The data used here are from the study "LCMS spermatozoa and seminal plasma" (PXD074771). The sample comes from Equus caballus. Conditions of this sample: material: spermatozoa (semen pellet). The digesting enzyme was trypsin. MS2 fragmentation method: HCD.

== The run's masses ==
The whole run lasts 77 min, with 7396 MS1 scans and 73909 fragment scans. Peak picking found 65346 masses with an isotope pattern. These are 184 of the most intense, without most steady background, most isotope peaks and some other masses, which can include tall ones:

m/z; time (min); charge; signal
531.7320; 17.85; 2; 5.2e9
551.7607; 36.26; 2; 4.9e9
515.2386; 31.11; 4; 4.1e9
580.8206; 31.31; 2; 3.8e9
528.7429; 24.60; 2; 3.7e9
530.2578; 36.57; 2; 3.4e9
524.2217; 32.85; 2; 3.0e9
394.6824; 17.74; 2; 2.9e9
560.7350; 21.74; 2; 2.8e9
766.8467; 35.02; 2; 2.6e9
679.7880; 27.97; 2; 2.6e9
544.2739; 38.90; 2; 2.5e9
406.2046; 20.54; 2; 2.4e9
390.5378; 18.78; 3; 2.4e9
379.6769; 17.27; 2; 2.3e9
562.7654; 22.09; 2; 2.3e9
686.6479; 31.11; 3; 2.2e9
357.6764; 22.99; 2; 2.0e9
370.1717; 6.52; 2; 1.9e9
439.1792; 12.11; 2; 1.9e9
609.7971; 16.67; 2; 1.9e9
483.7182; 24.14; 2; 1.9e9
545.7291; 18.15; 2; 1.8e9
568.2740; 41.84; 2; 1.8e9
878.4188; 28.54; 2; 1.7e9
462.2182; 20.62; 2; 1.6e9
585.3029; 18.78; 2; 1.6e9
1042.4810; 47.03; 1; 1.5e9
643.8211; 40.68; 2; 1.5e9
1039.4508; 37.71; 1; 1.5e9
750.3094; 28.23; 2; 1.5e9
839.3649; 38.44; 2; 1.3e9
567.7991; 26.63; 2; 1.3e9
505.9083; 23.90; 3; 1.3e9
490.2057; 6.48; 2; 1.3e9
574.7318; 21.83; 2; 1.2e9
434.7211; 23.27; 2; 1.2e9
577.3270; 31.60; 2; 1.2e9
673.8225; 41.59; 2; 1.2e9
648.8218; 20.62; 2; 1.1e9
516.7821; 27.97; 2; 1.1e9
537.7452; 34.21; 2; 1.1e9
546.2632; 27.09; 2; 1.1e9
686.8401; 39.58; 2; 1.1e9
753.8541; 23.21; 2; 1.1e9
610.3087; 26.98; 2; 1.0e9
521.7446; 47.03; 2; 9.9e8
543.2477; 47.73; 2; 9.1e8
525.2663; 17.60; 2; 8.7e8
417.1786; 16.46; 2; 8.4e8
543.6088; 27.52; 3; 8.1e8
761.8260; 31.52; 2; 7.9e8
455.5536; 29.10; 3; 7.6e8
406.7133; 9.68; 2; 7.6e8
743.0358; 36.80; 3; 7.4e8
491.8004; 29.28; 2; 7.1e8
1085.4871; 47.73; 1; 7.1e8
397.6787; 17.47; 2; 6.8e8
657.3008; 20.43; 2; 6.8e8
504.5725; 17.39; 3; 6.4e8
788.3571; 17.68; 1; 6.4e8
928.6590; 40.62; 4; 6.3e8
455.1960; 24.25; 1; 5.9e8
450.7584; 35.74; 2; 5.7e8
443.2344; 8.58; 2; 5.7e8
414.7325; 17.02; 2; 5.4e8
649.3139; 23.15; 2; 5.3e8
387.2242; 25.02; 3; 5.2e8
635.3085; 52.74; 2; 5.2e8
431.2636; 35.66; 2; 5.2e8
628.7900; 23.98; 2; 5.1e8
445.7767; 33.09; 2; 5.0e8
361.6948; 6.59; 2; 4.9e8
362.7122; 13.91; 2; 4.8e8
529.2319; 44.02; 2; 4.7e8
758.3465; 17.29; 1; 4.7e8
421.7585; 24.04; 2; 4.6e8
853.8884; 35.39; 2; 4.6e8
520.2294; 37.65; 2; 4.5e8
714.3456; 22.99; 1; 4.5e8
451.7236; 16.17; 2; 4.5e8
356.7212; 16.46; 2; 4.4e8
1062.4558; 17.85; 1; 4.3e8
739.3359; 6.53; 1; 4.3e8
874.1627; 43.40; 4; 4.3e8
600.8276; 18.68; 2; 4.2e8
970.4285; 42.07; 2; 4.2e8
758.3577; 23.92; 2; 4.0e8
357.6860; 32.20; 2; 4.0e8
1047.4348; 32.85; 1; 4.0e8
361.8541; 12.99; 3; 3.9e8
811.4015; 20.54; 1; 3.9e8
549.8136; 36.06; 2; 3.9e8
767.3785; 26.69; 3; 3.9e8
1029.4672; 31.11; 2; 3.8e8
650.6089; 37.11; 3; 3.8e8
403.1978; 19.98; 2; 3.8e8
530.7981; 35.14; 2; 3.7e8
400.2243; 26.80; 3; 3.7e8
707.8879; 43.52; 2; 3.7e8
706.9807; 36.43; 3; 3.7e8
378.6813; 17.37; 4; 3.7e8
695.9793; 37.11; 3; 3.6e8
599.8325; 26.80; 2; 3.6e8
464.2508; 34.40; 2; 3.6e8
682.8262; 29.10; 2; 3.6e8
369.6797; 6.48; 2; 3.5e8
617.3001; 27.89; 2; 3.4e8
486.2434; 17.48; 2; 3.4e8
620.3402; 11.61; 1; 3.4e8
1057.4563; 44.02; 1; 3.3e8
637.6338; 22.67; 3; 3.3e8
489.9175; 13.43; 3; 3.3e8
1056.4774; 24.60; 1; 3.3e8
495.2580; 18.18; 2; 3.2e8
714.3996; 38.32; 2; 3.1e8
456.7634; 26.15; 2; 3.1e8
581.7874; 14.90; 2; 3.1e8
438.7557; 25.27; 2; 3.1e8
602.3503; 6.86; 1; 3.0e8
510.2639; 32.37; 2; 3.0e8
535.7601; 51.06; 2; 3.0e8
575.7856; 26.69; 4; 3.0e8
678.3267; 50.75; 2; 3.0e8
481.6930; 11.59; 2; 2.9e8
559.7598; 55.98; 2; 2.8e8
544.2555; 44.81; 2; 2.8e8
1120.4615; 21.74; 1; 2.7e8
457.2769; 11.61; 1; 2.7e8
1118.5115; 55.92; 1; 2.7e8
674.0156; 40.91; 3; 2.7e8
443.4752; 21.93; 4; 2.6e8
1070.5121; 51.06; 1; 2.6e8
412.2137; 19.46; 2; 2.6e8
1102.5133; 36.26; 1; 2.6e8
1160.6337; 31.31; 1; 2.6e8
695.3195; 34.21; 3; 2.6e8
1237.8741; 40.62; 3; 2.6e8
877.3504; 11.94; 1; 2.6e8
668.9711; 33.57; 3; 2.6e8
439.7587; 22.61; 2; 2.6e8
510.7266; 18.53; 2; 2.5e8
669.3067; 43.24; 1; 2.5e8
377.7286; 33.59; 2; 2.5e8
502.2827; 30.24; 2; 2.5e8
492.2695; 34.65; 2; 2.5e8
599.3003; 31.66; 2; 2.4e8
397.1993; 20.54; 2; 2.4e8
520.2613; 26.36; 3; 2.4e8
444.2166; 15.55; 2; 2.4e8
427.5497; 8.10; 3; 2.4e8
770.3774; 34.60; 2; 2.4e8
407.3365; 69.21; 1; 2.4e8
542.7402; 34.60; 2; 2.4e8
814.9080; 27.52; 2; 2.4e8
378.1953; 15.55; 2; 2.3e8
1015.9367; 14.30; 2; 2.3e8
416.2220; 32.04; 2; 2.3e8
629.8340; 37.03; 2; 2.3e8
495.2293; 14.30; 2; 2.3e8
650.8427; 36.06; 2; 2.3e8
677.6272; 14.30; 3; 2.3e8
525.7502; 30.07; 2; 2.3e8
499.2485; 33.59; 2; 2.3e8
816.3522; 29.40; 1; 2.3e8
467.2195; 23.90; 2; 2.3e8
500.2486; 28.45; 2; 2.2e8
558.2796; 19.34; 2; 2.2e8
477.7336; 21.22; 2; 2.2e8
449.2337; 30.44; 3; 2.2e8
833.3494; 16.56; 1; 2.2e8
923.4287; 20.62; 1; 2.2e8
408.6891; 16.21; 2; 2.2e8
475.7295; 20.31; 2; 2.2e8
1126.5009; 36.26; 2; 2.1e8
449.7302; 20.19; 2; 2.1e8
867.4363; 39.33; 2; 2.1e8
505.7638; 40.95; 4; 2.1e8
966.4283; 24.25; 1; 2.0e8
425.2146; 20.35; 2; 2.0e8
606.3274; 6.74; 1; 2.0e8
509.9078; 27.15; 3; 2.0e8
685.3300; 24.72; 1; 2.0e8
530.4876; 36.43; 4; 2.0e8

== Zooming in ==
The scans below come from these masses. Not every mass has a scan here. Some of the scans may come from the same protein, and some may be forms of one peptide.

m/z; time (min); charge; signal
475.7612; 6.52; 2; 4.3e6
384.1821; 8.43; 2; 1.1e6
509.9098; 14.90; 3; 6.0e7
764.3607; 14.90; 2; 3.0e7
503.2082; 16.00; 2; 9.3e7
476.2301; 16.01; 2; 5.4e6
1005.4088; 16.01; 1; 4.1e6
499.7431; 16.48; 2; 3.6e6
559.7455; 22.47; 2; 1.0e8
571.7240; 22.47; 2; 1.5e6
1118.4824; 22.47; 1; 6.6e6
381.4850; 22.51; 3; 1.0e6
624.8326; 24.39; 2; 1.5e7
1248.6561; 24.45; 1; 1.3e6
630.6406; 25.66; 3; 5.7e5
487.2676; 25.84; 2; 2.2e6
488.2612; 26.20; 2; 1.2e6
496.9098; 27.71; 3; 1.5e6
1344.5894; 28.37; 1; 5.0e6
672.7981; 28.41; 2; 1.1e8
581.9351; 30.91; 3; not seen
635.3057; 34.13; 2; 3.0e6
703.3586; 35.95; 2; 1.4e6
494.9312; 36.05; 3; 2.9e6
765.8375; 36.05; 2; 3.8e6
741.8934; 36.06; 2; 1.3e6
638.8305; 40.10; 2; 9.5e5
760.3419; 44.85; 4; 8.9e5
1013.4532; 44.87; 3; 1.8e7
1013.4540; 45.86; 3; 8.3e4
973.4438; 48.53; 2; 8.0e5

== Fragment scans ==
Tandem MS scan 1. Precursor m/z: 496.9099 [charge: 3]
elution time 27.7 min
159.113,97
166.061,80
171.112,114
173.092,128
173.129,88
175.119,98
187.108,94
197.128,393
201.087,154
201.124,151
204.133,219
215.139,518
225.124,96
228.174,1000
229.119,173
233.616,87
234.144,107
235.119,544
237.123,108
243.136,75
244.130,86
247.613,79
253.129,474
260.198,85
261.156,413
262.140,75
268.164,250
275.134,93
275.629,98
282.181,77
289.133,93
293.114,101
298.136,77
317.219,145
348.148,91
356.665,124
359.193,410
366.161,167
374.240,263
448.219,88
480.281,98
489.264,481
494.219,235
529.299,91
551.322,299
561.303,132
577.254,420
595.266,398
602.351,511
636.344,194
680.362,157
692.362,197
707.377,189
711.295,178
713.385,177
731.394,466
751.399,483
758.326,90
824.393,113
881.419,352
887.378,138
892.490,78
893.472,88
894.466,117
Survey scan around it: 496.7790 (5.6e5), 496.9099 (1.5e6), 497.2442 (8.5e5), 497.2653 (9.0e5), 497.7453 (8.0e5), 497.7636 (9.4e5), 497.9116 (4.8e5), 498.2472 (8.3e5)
Labelled peaks:
| m/z | ion |
|---|---|
| 235.12 | b2 |
| 602.35 | y5 |
| 489.26 | y4 |
| 731.39 | y6 |
| 577.25 | b5-H2O |
| 261.16 | y2 |
| 595.27 | b5 |
| 374.24 | y3 |
| 494.22 | b4 |
| 713.39 | y6-H2O |
| 366.16 | b3 |
| 887.38 | b7 |
| 289.13 | b5-H2O++ |
| 348.15 | b3-H2O |
| 758.33 | b6 |
| 244.13 | y2-NH3 |
| 247.61 | b4++ |
| 298.14 | b5++ |
Best match: PHMQTYEIDLNK
Reliability: 0.99

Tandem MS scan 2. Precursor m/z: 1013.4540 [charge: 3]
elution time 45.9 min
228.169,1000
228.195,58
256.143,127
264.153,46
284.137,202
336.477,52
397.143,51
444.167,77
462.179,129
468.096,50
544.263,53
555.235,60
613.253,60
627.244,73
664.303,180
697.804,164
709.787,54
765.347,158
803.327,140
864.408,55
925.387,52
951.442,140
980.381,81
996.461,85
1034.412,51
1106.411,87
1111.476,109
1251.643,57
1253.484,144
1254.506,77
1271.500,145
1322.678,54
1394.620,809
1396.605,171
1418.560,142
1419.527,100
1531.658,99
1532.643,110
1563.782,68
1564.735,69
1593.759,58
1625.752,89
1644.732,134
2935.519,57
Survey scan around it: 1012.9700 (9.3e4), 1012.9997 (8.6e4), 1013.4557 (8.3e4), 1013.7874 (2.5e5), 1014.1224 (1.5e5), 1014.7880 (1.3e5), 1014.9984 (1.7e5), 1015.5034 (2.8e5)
Labelled peaks:
| m/z | ion |
|---|---|
| 1394.62 | y11 |
| 284.14 | internal PW |
| 664.30 | y5 |
| 697.80 | y11++ |
| 765.35 | y6 |
| 1271.50 | b11 |
| 1253.48 | b11-H2O |
| 1418.56 | b12 |
| 951.44 | y8 |
| 1644.73 | b14 |
| 256.14 | internal PW-CO |
| 1111.48 | y9 |
| 1531.66 | b13 |
| 1106.41 | b10-H2O |
| 980.38 | b8 |
| 444.17 | internal PWC[+57.0215] |
| 627.24 | b11-H2O++ |
| 864.41 | y7 |
| 709.79 | b12++ |
Best match: TYHTC[+57.0215]TTDGSFFLIPWC[+57.0215]SVTPNYDR
Reliability: 0.90

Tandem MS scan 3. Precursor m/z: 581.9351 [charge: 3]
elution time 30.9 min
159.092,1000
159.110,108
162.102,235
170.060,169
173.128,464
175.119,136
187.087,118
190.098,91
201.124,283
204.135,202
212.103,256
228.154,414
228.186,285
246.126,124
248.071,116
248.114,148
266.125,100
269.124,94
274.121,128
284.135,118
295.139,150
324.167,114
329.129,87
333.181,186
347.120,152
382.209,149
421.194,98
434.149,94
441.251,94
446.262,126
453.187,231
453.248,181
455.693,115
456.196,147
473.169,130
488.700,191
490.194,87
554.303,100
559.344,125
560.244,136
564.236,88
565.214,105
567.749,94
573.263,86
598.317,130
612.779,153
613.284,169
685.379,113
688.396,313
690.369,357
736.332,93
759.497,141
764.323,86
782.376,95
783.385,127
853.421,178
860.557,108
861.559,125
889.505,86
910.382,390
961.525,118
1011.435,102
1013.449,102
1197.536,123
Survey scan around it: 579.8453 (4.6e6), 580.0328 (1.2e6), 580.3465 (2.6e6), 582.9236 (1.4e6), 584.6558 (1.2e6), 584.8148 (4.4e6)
Labelled peaks:
| m/z | ion |
|---|---|
| 159.09 | immonium W |
| 690.37 | y5 |
| 347.12 | b2 |
| 175.12 | y1 |
| 434.15 | b3 |
Best match: WC[+57.0215]SLTENYSGK[+57.0215]WR
Reliability: 0.35

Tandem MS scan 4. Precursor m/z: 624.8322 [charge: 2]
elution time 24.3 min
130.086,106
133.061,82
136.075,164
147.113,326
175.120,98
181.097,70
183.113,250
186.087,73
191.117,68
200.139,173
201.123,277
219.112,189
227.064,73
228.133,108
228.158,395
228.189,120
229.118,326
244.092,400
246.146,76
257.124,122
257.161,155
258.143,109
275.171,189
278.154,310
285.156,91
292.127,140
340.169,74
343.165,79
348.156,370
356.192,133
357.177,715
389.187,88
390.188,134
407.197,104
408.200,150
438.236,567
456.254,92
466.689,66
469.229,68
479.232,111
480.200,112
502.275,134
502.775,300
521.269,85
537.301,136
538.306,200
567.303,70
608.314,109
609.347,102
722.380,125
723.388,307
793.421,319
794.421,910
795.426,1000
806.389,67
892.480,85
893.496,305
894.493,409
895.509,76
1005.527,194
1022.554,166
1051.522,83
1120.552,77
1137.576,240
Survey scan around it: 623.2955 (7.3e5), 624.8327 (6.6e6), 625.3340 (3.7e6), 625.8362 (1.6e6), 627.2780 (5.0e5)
Labelled peaks:
| m/z | ion |
|---|---|
| 357.18 | b3 |
| 438.24 | y3 |
| 147.11 | y1 |
| 229.12 | b2 |
| 793.42 | y7 |
| 201.12 | a2 |
| 275.17 | y2 |
| 136.08 | immonium Y |
| 257.16 | y2-H2O |
| 537.30 | y4 |
| 356.19 | internal VANA |
| 722.38 | y6 |
| 257.12 | internal ANA |
| 258.14 | y2-NH3 |
| 130.09 | y1-NH3 |
| 285.16 | internal VAN |
| 892.48 | y8 |
Best match: LDQVANAVYQK
Reliability: 0.99

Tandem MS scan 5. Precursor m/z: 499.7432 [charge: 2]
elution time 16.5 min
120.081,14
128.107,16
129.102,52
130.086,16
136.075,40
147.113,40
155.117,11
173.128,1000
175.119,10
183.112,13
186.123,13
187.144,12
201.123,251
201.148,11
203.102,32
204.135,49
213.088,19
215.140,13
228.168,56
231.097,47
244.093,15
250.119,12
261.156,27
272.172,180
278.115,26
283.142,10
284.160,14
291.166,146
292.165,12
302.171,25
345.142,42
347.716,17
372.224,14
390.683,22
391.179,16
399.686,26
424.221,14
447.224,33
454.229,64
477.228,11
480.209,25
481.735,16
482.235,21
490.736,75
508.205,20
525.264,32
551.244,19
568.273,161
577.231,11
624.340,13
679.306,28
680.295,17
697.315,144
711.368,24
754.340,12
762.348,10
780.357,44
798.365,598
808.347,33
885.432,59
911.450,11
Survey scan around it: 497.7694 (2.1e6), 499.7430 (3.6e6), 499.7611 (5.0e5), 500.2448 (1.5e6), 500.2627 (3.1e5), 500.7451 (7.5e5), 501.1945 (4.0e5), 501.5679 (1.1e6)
Labelled peaks:
| m/z | ion |
|---|---|
| 173.13 | a2 |
| 798.37 | y7 |
| 201.12 | b2 |
| 568.27 | y5 |
| 291.17 | y3 |
| 697.32 | y6 |
| 490.74 | precursor-H2O++ |
| 454.23 | y4 |
| 129.10 | y1-H2O |
| 204.14 | y2 |
| 231.10 | internal TE |
| 780.36 | y7-H2O |
| 345.14 | internal TEN |
| 136.08 | immonium Y |
| 147.11 | y1 |
| 447.22 | y8-H2O++ |
| 203.10 | internal TE-CO |
| 679.31 | y6-H2O |
| 278.12 | internal NY |
| 399.69 | y7++ |
| 302.17 | b3 |
| 390.68 | y7-H2O++ |
| 508.21 | internal TENY |
| 551.24 | y5-NH3 |
| 213.09 | internal TE-H2O |
| 680.30 | y6-NH3 |
| 130.09 | y1-NH3 |
| 244.09 | internal EN |
| 284.16 | b3-H2O |
| 215.14 | internal LT |
| 186.12 | y2-H2O |
| 183.11 | b2-H2O |
| 250.12 | internal NY-CO |
| 187.14 | internal LT-CO |
| 911.45 | y8 |
Best match: SLTENYSGK
Reliability: 0.99

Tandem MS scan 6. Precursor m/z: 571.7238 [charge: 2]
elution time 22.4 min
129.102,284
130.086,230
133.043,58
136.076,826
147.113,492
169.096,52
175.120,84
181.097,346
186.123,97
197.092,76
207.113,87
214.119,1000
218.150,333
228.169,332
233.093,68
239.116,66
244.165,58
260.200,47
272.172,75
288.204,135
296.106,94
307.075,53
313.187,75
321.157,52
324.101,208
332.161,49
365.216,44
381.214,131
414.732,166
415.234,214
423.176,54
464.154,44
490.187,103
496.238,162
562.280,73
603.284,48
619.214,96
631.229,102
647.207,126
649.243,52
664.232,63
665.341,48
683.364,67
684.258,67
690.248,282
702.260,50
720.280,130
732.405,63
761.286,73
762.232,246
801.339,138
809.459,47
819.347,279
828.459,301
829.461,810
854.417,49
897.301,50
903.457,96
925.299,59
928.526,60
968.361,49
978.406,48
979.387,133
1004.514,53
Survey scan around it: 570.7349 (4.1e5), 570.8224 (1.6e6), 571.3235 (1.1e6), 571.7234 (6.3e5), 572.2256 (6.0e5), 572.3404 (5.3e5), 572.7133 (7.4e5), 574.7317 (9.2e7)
Labelled peaks:
| m/z | ion |
|---|---|
| 136.08 | immonium Y |
| 147.11 | y1 |
| 218.15 | y2 |
| 129.10 | y1-H2O |
| 819.35 | y7 |
| 762.23 | b6 |
| 130.09 | y1-NH3 |
| 324.10 | b2 |
| 496.24 | y4 |
| 801.34 | y7-H2O |
| 979.39 | y8 |
| 381.21 | y3 |
| 720.28 | y6 |
| 647.21 | b5 |
| 490.19 | y8++ |
| 631.23 | y5-H2O |
| 619.21 | a5 |
| 296.11 | a2 |
| 925.30 | b7 |
| 133.04 | immonium C(cam) |
| 423.18 | b3 |
| 649.24 | y5 |
| 897.30 | a7 |
| 702.26 | y6-H2O |
Best match: YC[+57.0215]VAEDYAK with an aluminium ion in place of three protons (+23.958 Da); the site is not settled
Reliability: 0.90

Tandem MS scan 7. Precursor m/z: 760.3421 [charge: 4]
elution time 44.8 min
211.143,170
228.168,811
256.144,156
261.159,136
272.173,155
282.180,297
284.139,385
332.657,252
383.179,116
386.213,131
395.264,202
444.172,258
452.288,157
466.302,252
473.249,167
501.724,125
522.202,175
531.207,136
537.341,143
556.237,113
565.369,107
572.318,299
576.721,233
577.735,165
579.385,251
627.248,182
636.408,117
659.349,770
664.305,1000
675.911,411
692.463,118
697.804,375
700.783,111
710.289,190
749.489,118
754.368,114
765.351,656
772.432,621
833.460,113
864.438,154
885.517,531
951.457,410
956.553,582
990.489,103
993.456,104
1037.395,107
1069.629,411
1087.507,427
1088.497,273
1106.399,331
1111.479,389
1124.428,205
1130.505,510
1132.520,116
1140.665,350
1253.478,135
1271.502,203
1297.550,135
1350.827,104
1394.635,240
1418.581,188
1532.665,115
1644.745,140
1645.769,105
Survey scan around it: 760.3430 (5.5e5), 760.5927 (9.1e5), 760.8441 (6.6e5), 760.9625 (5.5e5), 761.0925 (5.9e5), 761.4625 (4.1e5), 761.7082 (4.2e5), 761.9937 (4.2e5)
Same neutral mass as scan 2, at another charge. Shared peaks include that scan's b12, b14, y5, y6, y8, y9, y11 and y11++.
Labelled peaks:
| m/z | ion |
|---|---|
| 664.31 | y5 |
| 765.35 | y6 |
| 1087.51 | y18++ |
| 951.46 | y8 |
| 1111.48 | y9 |
| 697.80 | y11++ |
| 1106.40 | b10-H2O |
| 444.17 | internal PWC[+57.0215] |
| 332.66 | y5++ |
| 1394.64 | y11 |
| 1124.43 | b10 |
| 1271.50 | b11 |
| 1418.58 | b12 |
| 627.25 | b11-H2O++ |
| 864.44 | y7 |
| 1644.75 | b14 |
| 531.21 | internal PWC[+57.0215]S |
| 1297.55 | y10 |
| 1253.48 | b11-H2O |
| 383.18 | y6++ |
| 754.37 | y12++ |
| 556.24 | y9++ |
| 700.78 | b12-H2O++ |
| 1037.40 | b9 |
Best match: TYHTC[+57.0215]TTDGSFFLIPWC[+57.0215]SVTPNYDR
Reliability: 0.99

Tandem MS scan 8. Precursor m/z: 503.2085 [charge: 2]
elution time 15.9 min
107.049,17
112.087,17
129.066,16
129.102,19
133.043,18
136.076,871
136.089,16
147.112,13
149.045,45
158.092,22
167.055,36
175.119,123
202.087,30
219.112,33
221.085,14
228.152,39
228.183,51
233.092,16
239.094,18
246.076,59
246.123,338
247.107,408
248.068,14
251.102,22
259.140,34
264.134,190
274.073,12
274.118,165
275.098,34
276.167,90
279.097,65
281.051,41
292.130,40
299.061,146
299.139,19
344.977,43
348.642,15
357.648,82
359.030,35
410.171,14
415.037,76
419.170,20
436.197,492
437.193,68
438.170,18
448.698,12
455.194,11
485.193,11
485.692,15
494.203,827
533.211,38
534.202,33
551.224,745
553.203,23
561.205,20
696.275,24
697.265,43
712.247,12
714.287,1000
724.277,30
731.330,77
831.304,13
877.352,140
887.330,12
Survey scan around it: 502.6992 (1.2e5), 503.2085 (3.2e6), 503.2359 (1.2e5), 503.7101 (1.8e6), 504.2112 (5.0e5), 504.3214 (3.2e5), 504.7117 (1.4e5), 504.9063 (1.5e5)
Labelled peaks:
| m/z | ion |
|---|---|
| 714.29 | y5 |
| 136.08 | immonium Y |
| 494.20 | precursor-H2O++ |
| 551.22 | y4 |
| 436.20 | y3 |
| 264.13 | a2 |
| 274.12 | b2-H2O |
| 877.35 | y6 |
| 175.12 | y1 |
| 276.17 | y2 |
| 357.65 | y5++ |
| 279.10 | internal YD |
| 697.27 | y5-NH3 |
| 292.13 | b2 |
| 533.21 | y4-H2O |
| 259.14 | y2-NH3 |
| 534.20 | y4-NH3 |
| 696.28 | y5-H2O |
| 251.10 | internal YD-CO |
| 158.09 | y1-NH3 |
| 419.17 | y3-NH3 |
| 133.04 | immonium C(cam) |
| 438.17 | b3-NH3 |
| 112.09 | immonium R-NH3 |
| 348.64 | y5-H2O++ |
| 831.30 | b6 |
| 712.25 | b5-H2O |
| 455.19 | b3 |
Best match: QYYDC[+57.0215]TR
Reliability: 0.99

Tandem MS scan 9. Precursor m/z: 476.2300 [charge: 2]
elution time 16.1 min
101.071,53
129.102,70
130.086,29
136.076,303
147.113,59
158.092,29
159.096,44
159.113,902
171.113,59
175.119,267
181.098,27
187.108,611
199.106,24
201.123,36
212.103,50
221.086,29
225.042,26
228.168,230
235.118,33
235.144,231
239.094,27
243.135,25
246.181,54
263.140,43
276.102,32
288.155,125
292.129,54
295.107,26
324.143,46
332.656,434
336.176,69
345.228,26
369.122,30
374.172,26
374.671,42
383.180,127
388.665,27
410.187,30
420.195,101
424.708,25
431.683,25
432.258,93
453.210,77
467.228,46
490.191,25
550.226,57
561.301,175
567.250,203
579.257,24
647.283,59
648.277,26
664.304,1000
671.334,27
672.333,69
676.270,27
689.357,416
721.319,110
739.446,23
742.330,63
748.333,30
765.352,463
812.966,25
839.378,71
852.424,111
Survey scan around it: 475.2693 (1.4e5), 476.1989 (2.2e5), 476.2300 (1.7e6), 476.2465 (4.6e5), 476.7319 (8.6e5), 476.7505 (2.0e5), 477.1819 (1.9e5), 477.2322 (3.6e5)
Compared with scan 7, the neutral mass is about 2086.89 Da lighter. Shared peaks include scan 7's y5, y5++, y6 and y6++.
Labelled peaks:
| m/z | ion |
|---|---|
| 664.30 | y5 |
| 159.11 | a2 |
| 187.11 | b2 |
| 765.35 | y6 |
| 332.66 | y5++ |
| 136.08 | immonium Y |
| 175.12 | y1 |
| 567.25 | y4 |
| 383.18 | y6++ |
| 288.16 | b3 |
| 453.21 | y3 |
| 647.28 | y5-NH3 |
| 171.11 | internal TP-CO |
| 550.23 | y4-NH3 |
| 212.10 | internal PN |
| 467.23 | precursor-H2O++ |
| 324.14 | y5-NH3++ |
| 201.12 | internal VT |
| 158.09 | y1-NH3 |
| 181.10 | internal TP-H2O |
| 374.17 | y6-H2O++ |
| 490.19 | internal PNYD |
| 199.11 | internal TP |
Best match: SVTPNYDR
Reliability: 0.99

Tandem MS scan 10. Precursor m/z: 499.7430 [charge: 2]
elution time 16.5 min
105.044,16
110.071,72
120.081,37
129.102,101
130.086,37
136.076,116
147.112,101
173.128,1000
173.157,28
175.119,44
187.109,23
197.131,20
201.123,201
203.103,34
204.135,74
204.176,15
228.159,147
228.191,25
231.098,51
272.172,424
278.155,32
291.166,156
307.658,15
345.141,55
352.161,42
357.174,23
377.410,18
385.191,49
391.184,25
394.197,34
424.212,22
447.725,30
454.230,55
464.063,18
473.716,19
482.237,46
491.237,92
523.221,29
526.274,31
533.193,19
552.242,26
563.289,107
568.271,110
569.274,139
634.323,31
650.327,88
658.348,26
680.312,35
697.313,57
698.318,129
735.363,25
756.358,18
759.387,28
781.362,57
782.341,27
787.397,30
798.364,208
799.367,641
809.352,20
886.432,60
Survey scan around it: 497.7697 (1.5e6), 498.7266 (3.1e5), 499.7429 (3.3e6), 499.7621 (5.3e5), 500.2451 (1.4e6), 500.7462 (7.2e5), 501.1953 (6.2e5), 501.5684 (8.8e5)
The same precursor as scan 5 and at about the same time. Recurring here: that scan's b2, y1, y2, y3, y4, y5, y6 and y7.
Labelled peaks:
| m/z | ion |
|---|---|
| 173.13 | a2 |
| 798.36 | y7 |
| 201.12 | b2 |
| 291.17 | y3 |
| 136.08 | immonium Y |
| 568.27 | y5 |
| 147.11 | y1 |
| 129.10 | y1-H2O |
| 204.14 | y2 |
| 697.31 | y6 |
| 454.23 | y4 |
| 345.14 | internal TEN |
| 231.10 | internal TE |
| 130.09 | y1-NH3 |
| 203.10 | internal TE-CO |
| 187.11 | y2-NH3 |
Best match: SLTENYSGK
Reliability: 0.99

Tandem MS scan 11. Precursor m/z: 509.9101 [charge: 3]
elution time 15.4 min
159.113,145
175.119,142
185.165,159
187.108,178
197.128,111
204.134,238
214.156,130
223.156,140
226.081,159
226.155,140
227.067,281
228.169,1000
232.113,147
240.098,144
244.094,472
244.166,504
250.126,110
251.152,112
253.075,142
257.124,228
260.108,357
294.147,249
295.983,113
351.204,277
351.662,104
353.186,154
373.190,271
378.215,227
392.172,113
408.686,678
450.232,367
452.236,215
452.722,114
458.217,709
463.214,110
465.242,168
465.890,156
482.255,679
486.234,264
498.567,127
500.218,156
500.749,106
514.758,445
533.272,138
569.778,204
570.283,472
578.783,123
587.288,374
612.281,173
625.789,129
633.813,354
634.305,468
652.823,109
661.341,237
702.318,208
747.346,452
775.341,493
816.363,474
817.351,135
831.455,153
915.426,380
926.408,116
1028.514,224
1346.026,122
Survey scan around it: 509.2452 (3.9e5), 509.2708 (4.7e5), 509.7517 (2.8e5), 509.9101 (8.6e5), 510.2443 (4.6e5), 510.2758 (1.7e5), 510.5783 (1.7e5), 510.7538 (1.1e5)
Labelled peaks:
| m/z | ion |
|---|---|
| 458.22 | y8++ |
| 408.69 | y7++ |
| 816.36 | y7 |
| 244.09 | b2 |
| 570.28 | y10-NH3++ |
| 634.31 | y11-NH3++ |
| 514.76 | y9++ |
| 915.43 | y8 |
| 587.29 | y5 |
| 450.23 | y4 |
| 633.81 | y11-H2O++ |
| 227.07 | b2-NH3 |
| 294.15 | y5++ |
| 257.12 | internal QQ |
| 1028.51 | y9 |
| 702.32 | y6 |
| 569.78 | y10-H2O++ |
| 226.08 | b2-H2O |
| 500.22 | b4 |
| 175.12 | y1 |
| 578.78 | y10++ |
| 351.66 | y6++ |
Best match: DQQQIVNDHSSTR
Reliability: 0.99

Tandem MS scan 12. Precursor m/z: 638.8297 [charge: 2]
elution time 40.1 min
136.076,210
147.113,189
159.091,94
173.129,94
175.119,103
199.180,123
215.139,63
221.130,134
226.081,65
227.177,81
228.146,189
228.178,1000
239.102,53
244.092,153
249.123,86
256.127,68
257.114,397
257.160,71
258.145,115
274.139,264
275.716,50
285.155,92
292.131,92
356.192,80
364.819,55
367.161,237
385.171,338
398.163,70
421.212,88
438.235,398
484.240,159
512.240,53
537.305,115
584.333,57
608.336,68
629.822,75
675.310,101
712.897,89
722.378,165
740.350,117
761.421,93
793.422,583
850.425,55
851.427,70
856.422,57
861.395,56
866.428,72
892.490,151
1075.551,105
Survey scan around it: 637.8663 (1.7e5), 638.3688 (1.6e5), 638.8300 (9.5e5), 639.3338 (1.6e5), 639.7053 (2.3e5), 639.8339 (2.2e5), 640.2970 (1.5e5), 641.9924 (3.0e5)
Compared with scan 4, this peptide measures about 28.00 Da heavier. Shared peaks include that scan's y1, y3, y4, y6, y7 and y8. Shifted by that mass: that scan's b2 to 257.11, b3 to 385.17.
Labelled peaks:
| m/z | ion |
|---|---|
| 793.42 | y7 |
| 438.24 | y3 |
| 257.11 | b2 |
| 385.17 | b3 |
| 367.16 | b3-H2O |
| 136.08 | immonium Y |
| 147.11 | y1 |
| 722.38 | y6 |
| 484.24 | b4 |
| 244.09 | internal DQ |
| 892.49 | y8 |
| 740.35 | b7 |
| 258.15 | y2-NH3 |
| 537.31 | y4 |
| 285.16 | internal VAN |
| 292.13 | internal YQ |
| 421.21 | y3-NH3 |
| 356.19 | internal VANA |
| 629.82 | precursor-H2O++ |
| 257.16 | y2-H2O |
| 608.34 | y5 |
| 239.10 | b2-H2O |
Best match: [+27.9949]-LDQVANAVYQK
Reliability: 0.85

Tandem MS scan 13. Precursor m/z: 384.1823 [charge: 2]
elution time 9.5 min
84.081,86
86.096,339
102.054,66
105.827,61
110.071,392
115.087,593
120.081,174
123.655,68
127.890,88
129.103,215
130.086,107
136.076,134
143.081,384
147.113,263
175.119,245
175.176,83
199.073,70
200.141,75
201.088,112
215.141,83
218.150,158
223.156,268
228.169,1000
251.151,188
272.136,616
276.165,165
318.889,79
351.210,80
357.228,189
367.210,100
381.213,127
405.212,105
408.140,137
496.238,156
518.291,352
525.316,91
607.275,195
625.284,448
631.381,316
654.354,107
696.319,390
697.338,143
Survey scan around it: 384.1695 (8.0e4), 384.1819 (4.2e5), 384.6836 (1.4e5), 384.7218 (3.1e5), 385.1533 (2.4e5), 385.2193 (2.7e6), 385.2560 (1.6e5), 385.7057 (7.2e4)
Labelled peaks:
| m/z | ion |
|---|---|
| 272.14 | b3-H2O |
| 115.09 | a2 |
| 625.28 | y5 |
| 696.32 | y6 |
| 143.08 | b2 |
| 147.11 | y1 |
| 129.10 | y1-H2O |
| 607.28 | y5-H2O |
| 120.08 | immonium F |
| 130.09 | y1-NH3 |
| 84.08 | immonium K-NH3 |
| 102.05 | immonium E |
Best match: AAFESDK
Reliability: 0.30

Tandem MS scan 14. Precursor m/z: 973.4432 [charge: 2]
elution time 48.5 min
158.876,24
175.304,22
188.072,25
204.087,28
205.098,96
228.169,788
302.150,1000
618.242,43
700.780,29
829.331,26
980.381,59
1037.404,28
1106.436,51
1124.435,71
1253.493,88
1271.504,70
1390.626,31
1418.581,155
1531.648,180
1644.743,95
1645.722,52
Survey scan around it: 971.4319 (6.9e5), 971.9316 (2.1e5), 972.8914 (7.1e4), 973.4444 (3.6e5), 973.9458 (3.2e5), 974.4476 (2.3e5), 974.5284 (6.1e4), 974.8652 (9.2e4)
Relative to scan 7, this peptide measures about 1092.47 Da lighter. Shared peaks include that scan's b9, b10, b11, b12 and b14.
Labelled peaks:
| m/z | ion |
|---|---|
| 302.15 | y2 |
| 1531.65 | b13 |
| 1418.58 | b12 |
| 205.10 | y1 |
| 1644.74 | b14 |
| 1253.49 | b11-H2O |
| 1124.44 | b10 |
| 1271.50 | b11 |
| 980.38 | b8 |
| 700.78 | b12-H2O++ |
| 1037.40 | b9 |
Best match: TYHTC[+57.0215]TTDGSFFLIPW
Reliability: 0.99

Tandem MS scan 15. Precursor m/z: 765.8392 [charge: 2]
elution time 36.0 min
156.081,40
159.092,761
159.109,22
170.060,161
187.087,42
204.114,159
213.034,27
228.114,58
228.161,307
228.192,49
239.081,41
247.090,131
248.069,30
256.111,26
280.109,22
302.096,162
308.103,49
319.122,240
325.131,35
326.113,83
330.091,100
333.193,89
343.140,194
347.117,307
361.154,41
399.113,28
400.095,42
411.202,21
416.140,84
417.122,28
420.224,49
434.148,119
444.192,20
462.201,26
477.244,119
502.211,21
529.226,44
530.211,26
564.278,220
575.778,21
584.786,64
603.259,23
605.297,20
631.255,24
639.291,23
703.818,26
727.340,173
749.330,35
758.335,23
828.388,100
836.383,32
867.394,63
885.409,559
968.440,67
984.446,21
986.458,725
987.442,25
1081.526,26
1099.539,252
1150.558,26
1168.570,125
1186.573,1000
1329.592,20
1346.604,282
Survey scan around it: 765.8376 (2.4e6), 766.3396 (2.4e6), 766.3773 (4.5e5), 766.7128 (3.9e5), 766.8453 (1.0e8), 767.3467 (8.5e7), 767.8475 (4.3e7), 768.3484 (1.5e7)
Labelled peaks:
| m/z | ion |
|---|---|
| 159.09 | immonium W |
| 347.12 | b2 |
| 319.12 | a2 |
| 434.15 | b3 |
| 477.24 | y4 |
| 333.19 | y2 |
| 416.14 | b3-H2O |
| 529.23 | b4-H2O |
| 187.09 | y1-H2O |
| 361.15 | internal C[+57.0215]SL |
| 462.20 | internal C[+57.0215]SLT |
| 984.45 | y8 |
Best match: WC[+57.0215]SLTENYSGKW
Reliability: 0.80

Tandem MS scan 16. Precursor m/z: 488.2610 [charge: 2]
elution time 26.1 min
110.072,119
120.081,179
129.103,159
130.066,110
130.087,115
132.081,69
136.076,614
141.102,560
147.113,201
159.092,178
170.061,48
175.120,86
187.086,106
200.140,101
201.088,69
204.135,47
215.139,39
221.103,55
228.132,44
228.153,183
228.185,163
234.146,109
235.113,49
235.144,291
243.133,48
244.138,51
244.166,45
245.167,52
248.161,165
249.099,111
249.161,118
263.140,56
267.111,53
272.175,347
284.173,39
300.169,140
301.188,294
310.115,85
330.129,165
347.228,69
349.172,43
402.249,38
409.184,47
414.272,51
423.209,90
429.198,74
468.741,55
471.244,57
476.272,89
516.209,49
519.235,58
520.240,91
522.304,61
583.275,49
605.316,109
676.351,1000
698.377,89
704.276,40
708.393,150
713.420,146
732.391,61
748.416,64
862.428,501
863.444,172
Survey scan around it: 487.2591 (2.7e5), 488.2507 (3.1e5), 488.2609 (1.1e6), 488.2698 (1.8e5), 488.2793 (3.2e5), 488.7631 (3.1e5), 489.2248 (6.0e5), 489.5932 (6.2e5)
Labelled peaks:
| m/z | ion |
|---|---|
| 676.35 | y6 |
| 862.43 | y7 |
| 272.18 | a2 |
| 147.11 | y1 |
| 159.09 | immonium W |
| 248.16 | y2 |
| 330.13 | internal AEE |
| 129.10 | y1-H2O |
| 300.17 | b2 |
| 130.09 | y1-NH3 |
| 605.32 | y5 |
| 423.21 | y7-NH3++ |
| 476.27 | y4 |
| 429.20 | internal AEEV |
| 347.23 | y3 |
| 516.21 | internal WAEE |
Best match: IWAEEVTK
Reliability: 0.99
Looks chimeric with: GDHVWDGNSFDSK (3+), giving y2 234.15, b3 310.12, y3 349.17, b4 409.18, y5 583.28

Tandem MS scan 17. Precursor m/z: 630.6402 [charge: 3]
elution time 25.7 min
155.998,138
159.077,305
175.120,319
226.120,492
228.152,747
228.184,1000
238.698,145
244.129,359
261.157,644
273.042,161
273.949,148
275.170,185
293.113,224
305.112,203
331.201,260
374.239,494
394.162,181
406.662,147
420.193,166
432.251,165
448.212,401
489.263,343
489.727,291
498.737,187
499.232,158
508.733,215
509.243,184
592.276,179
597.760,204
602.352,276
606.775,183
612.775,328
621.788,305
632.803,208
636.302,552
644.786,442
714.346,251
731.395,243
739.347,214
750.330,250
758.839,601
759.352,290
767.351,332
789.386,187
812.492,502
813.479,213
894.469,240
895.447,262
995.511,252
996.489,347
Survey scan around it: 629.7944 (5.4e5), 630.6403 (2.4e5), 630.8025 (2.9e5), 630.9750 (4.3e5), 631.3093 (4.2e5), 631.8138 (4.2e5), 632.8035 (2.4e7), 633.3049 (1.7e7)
Compared with scan 1, this peptide measures about 401.19 Da heavier. Shared peaks include that scan's y2, y3, y4, y5 and y6. Shifted by that mass, divided by the ion's charge: scan 1's b2 to 636.30 (b6 here), b3 to 767.35 (b7 here), b4++ to 448.21 (b8++ here), b5++ to 498.74 (b9++ here).
Labelled peaks:
| m/z | ion |
|---|---|
| 261.16 | y2 |
| 758.84 | b13++ |
| 636.30 | b6 |
| 374.24 | y3 |
| 644.79 | b11++ |
| 448.21 | b8++ |
| 244.13 | y2-NH3 |
| 489.26 | y4 |
| 767.35 | b7 |
| 159.08 | b2 |
| 489.73 | b9-H2O++ |
| 602.35 | y5 |
| 995.51 | y8 |
| 750.33 | b7-NH3 |
| 731.40 | y6 |
| 894.47 | y7 |
| 293.11 | internal YE |
| 498.74 | b9++ |
| 394.16 | internal TYE |
Best match: TGDKPHMQTYEIDLNK
Reliability: 0.99

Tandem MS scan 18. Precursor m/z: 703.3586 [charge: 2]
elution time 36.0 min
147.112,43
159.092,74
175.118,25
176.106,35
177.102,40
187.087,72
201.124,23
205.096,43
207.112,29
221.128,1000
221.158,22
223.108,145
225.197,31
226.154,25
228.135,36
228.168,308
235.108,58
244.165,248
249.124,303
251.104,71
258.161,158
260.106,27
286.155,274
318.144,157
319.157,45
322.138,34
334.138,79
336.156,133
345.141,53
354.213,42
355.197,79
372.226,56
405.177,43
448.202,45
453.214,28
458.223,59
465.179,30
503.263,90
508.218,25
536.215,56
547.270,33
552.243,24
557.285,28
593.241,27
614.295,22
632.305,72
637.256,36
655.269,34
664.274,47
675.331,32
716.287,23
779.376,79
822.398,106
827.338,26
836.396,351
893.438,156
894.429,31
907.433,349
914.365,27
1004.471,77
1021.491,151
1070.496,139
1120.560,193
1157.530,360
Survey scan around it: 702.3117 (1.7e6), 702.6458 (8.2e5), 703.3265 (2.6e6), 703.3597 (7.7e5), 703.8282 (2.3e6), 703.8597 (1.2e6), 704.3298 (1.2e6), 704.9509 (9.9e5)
Labelled peaks:
| m/z | ion |
|---|---|
| 286.16 | b2 |
| 1120.56 | y10 |
| 258.16 | a2 |
| 893.44 | y8 |
| 1021.49 | y9 |
| 822.40 | y7 |
| 1004.47 | y9-NH3 |
| 159.09 | immonium W |
| 319.16 | y3 |
| 448.20 | y4 |
| 147.11 | y1 |
| 547.27 | y5 |
| 675.33 | y6 |
Best match: VWVQAFQVEGDK
Reliability: 0.99
Looks chimeric with: TFSYAGFEMQPK (2+), giving y2 244.17, b2 249.12, b3 336.16, y3 372.23, y4 503.26, y5 632.31, y6 779.38, y7 836.40, y8 907.43, y9 1070.50, y10 1157.53

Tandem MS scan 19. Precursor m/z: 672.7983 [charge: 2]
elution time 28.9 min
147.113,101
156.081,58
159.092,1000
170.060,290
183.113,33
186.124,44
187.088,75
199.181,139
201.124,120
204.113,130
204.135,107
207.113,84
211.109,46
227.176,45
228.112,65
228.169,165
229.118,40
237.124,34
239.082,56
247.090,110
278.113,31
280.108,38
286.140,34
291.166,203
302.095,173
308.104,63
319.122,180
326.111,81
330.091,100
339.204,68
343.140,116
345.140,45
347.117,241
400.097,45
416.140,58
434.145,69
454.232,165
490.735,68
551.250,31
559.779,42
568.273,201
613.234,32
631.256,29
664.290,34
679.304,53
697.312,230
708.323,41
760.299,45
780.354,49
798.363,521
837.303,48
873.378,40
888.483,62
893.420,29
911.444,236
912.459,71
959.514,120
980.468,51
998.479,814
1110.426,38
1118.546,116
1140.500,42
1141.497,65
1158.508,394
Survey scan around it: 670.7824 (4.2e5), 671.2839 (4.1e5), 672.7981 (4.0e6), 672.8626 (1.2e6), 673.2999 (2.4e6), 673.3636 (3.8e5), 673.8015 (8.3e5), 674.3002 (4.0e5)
Relative to scan 5, this peptide measures about 346.11 Da heavier. Shared peaks include that scan's y1, y2, y3, y4, y5, y6, y7 and y8.
Labelled peaks:
| m/z | ion |
|---|---|
| 159.09 | immonium W |
| 998.48 | y9 |
| 798.36 | y7 |
| 1158.51 | y10 |
| 347.12 | b2 |
| 911.44 | y8 |
| 697.31 | y6 |
| 291.17 | y3 |
| 568.27 | y5 |
| 319.12 | a2 |
| 454.23 | y4 |
| 201.12 | internal SL |
| 204.14 | y2 |
| 147.11 | y1 |
| 434.15 | b3 |
| 490.74 | y9-H2O++ |
| 416.14 | b3-H2O |
| 679.30 | y6-H2O |
| 980.47 | y9-H2O |
| 780.35 | y7-H2O |
| 345.14 | internal TEN |
| 186.12 | y2-H2O |
| 1140.50 | y10-H2O |
| 664.29 | precursor-NH3++ |
| 183.11 | internal SL-H2O |
| 551.25 | y5-NH3 |
| 278.11 | internal NY |
Best match: WC[+57.0215]SLTENYSGK
Reliability: 0.99

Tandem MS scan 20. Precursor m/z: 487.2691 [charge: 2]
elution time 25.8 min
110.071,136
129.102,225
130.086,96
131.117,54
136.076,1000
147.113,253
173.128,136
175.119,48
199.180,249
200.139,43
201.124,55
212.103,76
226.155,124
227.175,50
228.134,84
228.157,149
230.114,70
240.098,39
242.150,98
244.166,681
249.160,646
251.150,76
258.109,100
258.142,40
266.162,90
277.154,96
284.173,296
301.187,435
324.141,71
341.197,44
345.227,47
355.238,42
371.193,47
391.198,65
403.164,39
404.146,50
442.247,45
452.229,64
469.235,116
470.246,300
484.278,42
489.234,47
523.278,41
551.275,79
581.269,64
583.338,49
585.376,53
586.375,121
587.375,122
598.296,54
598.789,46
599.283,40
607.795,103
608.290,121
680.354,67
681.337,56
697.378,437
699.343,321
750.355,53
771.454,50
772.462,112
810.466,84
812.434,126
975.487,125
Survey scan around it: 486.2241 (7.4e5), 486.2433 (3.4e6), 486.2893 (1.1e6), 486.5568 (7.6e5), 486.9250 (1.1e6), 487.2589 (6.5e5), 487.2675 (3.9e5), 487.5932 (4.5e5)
Labelled peaks:
| m/z | ion |
|---|---|
| 136.08 | immonium Y |
| 249.16 | a2 |
| 697.38 | y5 |
| 470.25 | y3 |
| 284.17 | y2 |
| 147.11 | y1 |
| 129.10 | y1-H2O |
| 110.07 | immonium H |
| 130.09 | y1-NH3 |
| 277.15 | b2 |
| 266.16 | y2-H2O |
| 810.47 | y6 |
| 228.13 | internal IN |
| 551.28 | internal NIWH |
| 680.35 | y5-NH3 |
| 391.20 | b3 |
| 583.34 | y4 |
| 200.14 | internal IN-CO |
Best match: YINIWHK
Reliability: 0.90
Looks chimeric with: ILQEYITQEGHK (3+), giving b2 227.18, b4 484.28, y5 598.30, y6 699.34, y8 975.49

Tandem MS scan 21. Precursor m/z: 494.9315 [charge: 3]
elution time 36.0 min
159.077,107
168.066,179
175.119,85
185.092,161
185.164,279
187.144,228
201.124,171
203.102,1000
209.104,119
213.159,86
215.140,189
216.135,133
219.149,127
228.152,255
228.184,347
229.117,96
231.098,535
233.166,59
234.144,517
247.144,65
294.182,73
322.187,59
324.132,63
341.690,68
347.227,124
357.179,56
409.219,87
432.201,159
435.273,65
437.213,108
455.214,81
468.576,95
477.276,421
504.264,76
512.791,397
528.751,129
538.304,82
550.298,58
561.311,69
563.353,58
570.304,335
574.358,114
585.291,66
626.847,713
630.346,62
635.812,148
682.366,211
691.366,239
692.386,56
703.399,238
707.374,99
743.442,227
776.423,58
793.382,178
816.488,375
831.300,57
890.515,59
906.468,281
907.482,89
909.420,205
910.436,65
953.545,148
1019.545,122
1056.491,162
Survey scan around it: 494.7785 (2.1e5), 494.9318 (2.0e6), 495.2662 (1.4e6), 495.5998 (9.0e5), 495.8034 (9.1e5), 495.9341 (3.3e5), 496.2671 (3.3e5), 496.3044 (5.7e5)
Labelled peaks:
| m/z | ion |
|---|---|
| 203.10 | a2 |
| 626.85 | y11++ |
| 231.10 | b2 |
| 234.14 | y2 |
| 477.28 | y8++ |
| 512.79 | y9++ |
| 816.49 | y7 |
| 570.30 | y10++ |
| 691.37 | y12++ |
| 703.40 | y6 |
| 682.37 | y12-H2O++ |
| 909.42 | b8 |
| 201.12 | internal LS |
| 953.55 | y8 |
| 216.14 | y2-H2O |
| 347.23 | y3 |
| 209.10 | internal AH |
| 574.36 | y5 |
| 437.21 | internal LDAH |
| 229.12 | internal LD |
| 455.21 | b8++ |
| 561.31 | y10-H2O++ |
| 324.13 | internal DAH |
| 322.19 | internal AHL |
| 357.18 | internal LEN |
Best match: TELDAHLENLLSK
Reliability: 0.99

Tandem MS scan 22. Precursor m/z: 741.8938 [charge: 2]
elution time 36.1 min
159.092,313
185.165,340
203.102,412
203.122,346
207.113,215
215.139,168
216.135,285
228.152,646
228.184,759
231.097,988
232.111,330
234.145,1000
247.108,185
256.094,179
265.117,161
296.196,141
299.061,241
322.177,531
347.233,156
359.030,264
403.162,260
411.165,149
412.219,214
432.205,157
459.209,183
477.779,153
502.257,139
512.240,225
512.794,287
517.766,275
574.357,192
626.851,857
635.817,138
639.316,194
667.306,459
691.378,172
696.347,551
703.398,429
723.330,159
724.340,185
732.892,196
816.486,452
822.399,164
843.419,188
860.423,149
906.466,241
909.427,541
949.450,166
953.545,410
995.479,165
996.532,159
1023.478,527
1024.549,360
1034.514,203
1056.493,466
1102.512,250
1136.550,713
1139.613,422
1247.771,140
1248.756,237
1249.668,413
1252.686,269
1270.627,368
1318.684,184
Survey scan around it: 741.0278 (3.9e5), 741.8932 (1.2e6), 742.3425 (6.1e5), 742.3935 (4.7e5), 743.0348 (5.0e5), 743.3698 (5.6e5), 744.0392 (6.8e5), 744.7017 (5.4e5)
The same neutral mass as scan 21, at another charge and at about the same time. The peaks in common include scan 21's y3, y5, y6, y7, y8, y9++, y11++ and y12++.
Labelled peaks:
| m/z | ion |
|---|---|
| 234.15 | y2 |
| 231.10 | b2 |
| 626.85 | y11++ |
| 1136.55 | b10 |
| 909.43 | b8 |
| 1023.48 | b9 |
| 667.31 | b6 |
| 816.49 | y7 |
| 703.40 | y6 |
| 1139.61 | y10 |
| 203.10 | a2 |
| 953.55 | y8 |
| 512.79 | y9++ |
| 216.14 | y2-H2O |
| 1252.69 | y11 |
| 512.24 | b9++ |
| 732.89 | precursor-H2O++ |
| 574.36 | y5 |
| 1318.68 | b12-H2O |
| 459.21 | b4 |
| 691.38 | y12++ |
| 995.48 | a9 |
| 347.23 | y3 |
Best match: TELDAHLENLLSK
Reliability: 0.99

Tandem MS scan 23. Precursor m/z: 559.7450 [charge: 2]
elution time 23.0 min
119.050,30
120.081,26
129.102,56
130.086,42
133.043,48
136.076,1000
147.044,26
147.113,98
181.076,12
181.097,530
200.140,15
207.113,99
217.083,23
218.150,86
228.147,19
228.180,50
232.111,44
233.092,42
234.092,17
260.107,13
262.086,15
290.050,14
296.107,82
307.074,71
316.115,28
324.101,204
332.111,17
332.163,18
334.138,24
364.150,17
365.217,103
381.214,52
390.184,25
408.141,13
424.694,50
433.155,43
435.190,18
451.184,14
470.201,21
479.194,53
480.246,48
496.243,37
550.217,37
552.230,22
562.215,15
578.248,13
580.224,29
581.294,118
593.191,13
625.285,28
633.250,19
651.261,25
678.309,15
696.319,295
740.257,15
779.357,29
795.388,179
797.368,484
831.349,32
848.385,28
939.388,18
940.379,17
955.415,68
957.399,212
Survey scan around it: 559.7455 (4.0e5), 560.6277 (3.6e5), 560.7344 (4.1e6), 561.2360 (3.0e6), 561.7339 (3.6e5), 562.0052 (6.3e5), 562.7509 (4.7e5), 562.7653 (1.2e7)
Against scan 6, this peptide measures about 23.96 Da lighter. The peaks in common include scan 6's b2, y1, y2, y3 and y4. Moved by the same mass: scan 6's y5 to 625.29, y6 to 696.32, y7 to 795.39, y8 to 955.42.
Labelled peaks:
| m/z | ion |
|---|---|
| 136.08 | immonium Y |
| 696.32 | y6 |
| 324.10 | b2 |
| 795.39 | y7 |
| 147.11 | y1 |
| 218.15 | y2 |
| 296.11 | a2 |
| 955.42 | y8 |
| 129.10 | y1-H2O |
| 381.21 | y3 |
| 133.04 | immonium C(cam) |
| 232.11 | internal C[+57.0215]V-CO |
| 130.09 | y1-NH3 |
| 496.24 | y4 |
| 316.12 | internal AED |
| 625.29 | y5 |
| 200.14 | y2-H2O |
| 678.31 | y6-H2O |
| 260.11 | internal C[+57.0215]V |
| 408.14 | internal EDY |
Best match: YC[+57.0215]VAEDYAK
Reliability: 0.99
Looks chimeric with: YC[+57.0215]TDTDFAK (2+), giving y3 365.22, y4 480.25, y5 581.29, y7 797.37, y8 957.40

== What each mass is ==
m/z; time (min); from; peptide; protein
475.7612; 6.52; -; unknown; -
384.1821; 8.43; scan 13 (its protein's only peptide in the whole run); AAFESDK (only a guess); RNF216, if the peptide is right (rests on one peptide)
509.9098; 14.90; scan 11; DQQQIVNDHSSTR; spneu
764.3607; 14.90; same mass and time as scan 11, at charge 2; DQQQIVNDHSSTR; spneu
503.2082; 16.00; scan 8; QYYDC[+57.0215]TR; spneu
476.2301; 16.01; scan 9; SVTPNYDR; spneu
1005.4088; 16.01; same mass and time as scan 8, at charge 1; QYYDC[+57.0215]TR; spneu
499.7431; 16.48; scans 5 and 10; SLTENYSGK; spneu
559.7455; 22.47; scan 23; YC[+57.0215]VAEDYAK; spneu
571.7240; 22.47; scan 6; YC[+57.0215]VAEDYAK + an aluminium ion in place of three protons (+23.958 Da) (site open); spneu
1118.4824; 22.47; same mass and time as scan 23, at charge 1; YC[+57.0215]VAEDYAK; spneu
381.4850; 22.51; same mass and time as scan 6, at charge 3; YC[+57.0215]VAEDYAK plus an aluminium ion in place of three protons (+23.958 Da), site not determined; spneu
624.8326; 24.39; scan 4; LDQVANAVYQK; IZUMO4
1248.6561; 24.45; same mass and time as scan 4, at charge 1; LDQVANAVYQK; IZUMO4
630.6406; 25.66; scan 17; TGDKPHMQTYEIDLNK; SDHB
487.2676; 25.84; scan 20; YINIWHK; IZUMO4
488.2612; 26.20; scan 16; IWAEEVTK; SH3GLB1
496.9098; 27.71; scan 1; PHMQTYEIDLNK; SDHB
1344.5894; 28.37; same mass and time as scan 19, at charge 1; WC[+57.0215]SLTENYSGK; spneu
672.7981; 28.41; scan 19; WC[+57.0215]SLTENYSGK; spneu
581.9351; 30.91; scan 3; WC[+57.0215]SLTENYSGK[+57.0215]WR (only a guess); spneu, if the peptide is right
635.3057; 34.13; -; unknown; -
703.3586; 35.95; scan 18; VWVQAFQVEGDK; LAMP1
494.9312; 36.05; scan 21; TELDAHLENLLSK; SH3GLB1
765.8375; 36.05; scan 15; WC[+57.0215]SLTENYSGKW (uncertain); spneu, if the peptide is right
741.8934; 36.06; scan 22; TELDAHLENLLSK; SH3GLB1
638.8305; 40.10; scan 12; [+27.9949]-LDQVANAVYQK; IZUMO4
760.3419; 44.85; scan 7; TYHTC[+57.0215]TTDGSFFLIPWC[+57.0215]SVTPNYDR; spneu
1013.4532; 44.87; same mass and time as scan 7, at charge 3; TYHTC[+57.0215]TTDGSFFLIPWC[+57.0215]SVTPNYDR; spneu
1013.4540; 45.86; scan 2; TYHTC[+57.0215]TTDGSFFLIPWC[+57.0215]SVTPNYDR; spneu
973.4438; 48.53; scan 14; TYHTC[+57.0215]TTDGSFFLIPW; spneu

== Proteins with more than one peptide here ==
- Scans 1 and 17: 2 peptides of Succinate dehydrogenase [ubiquinone] iron-sulfur subunit, mitochondrial (SDHB, A0A9L0SBP9). These scans cover residues 52-67 of its 289 residues.
- Scans 2, 5, 6, 7, 8, 9, 10, 11, 14, 19 and 23: 8 peptides of Seminal plasma protein 2 (spneu, Q70GG4). These scans cover residues 26-38, 54-60, 67-77, 80-88 and 99-123 of its 158 residues. Scans 3 and 15 may belong here too.
- Scans 4, 12 and 20: 2 peptides of IZUMO family member 4 (IZUMO4, F6XSJ6). These scans cover residues 197-207 and 293-299 of its 480 residues.
- Scans 16, 21 and 22: 2 peptides of Endophilin-B1 (SH3GLB1, A0A3Q2GTP1). These scans cover residues 36-48 and 220-227 of its 403 residues.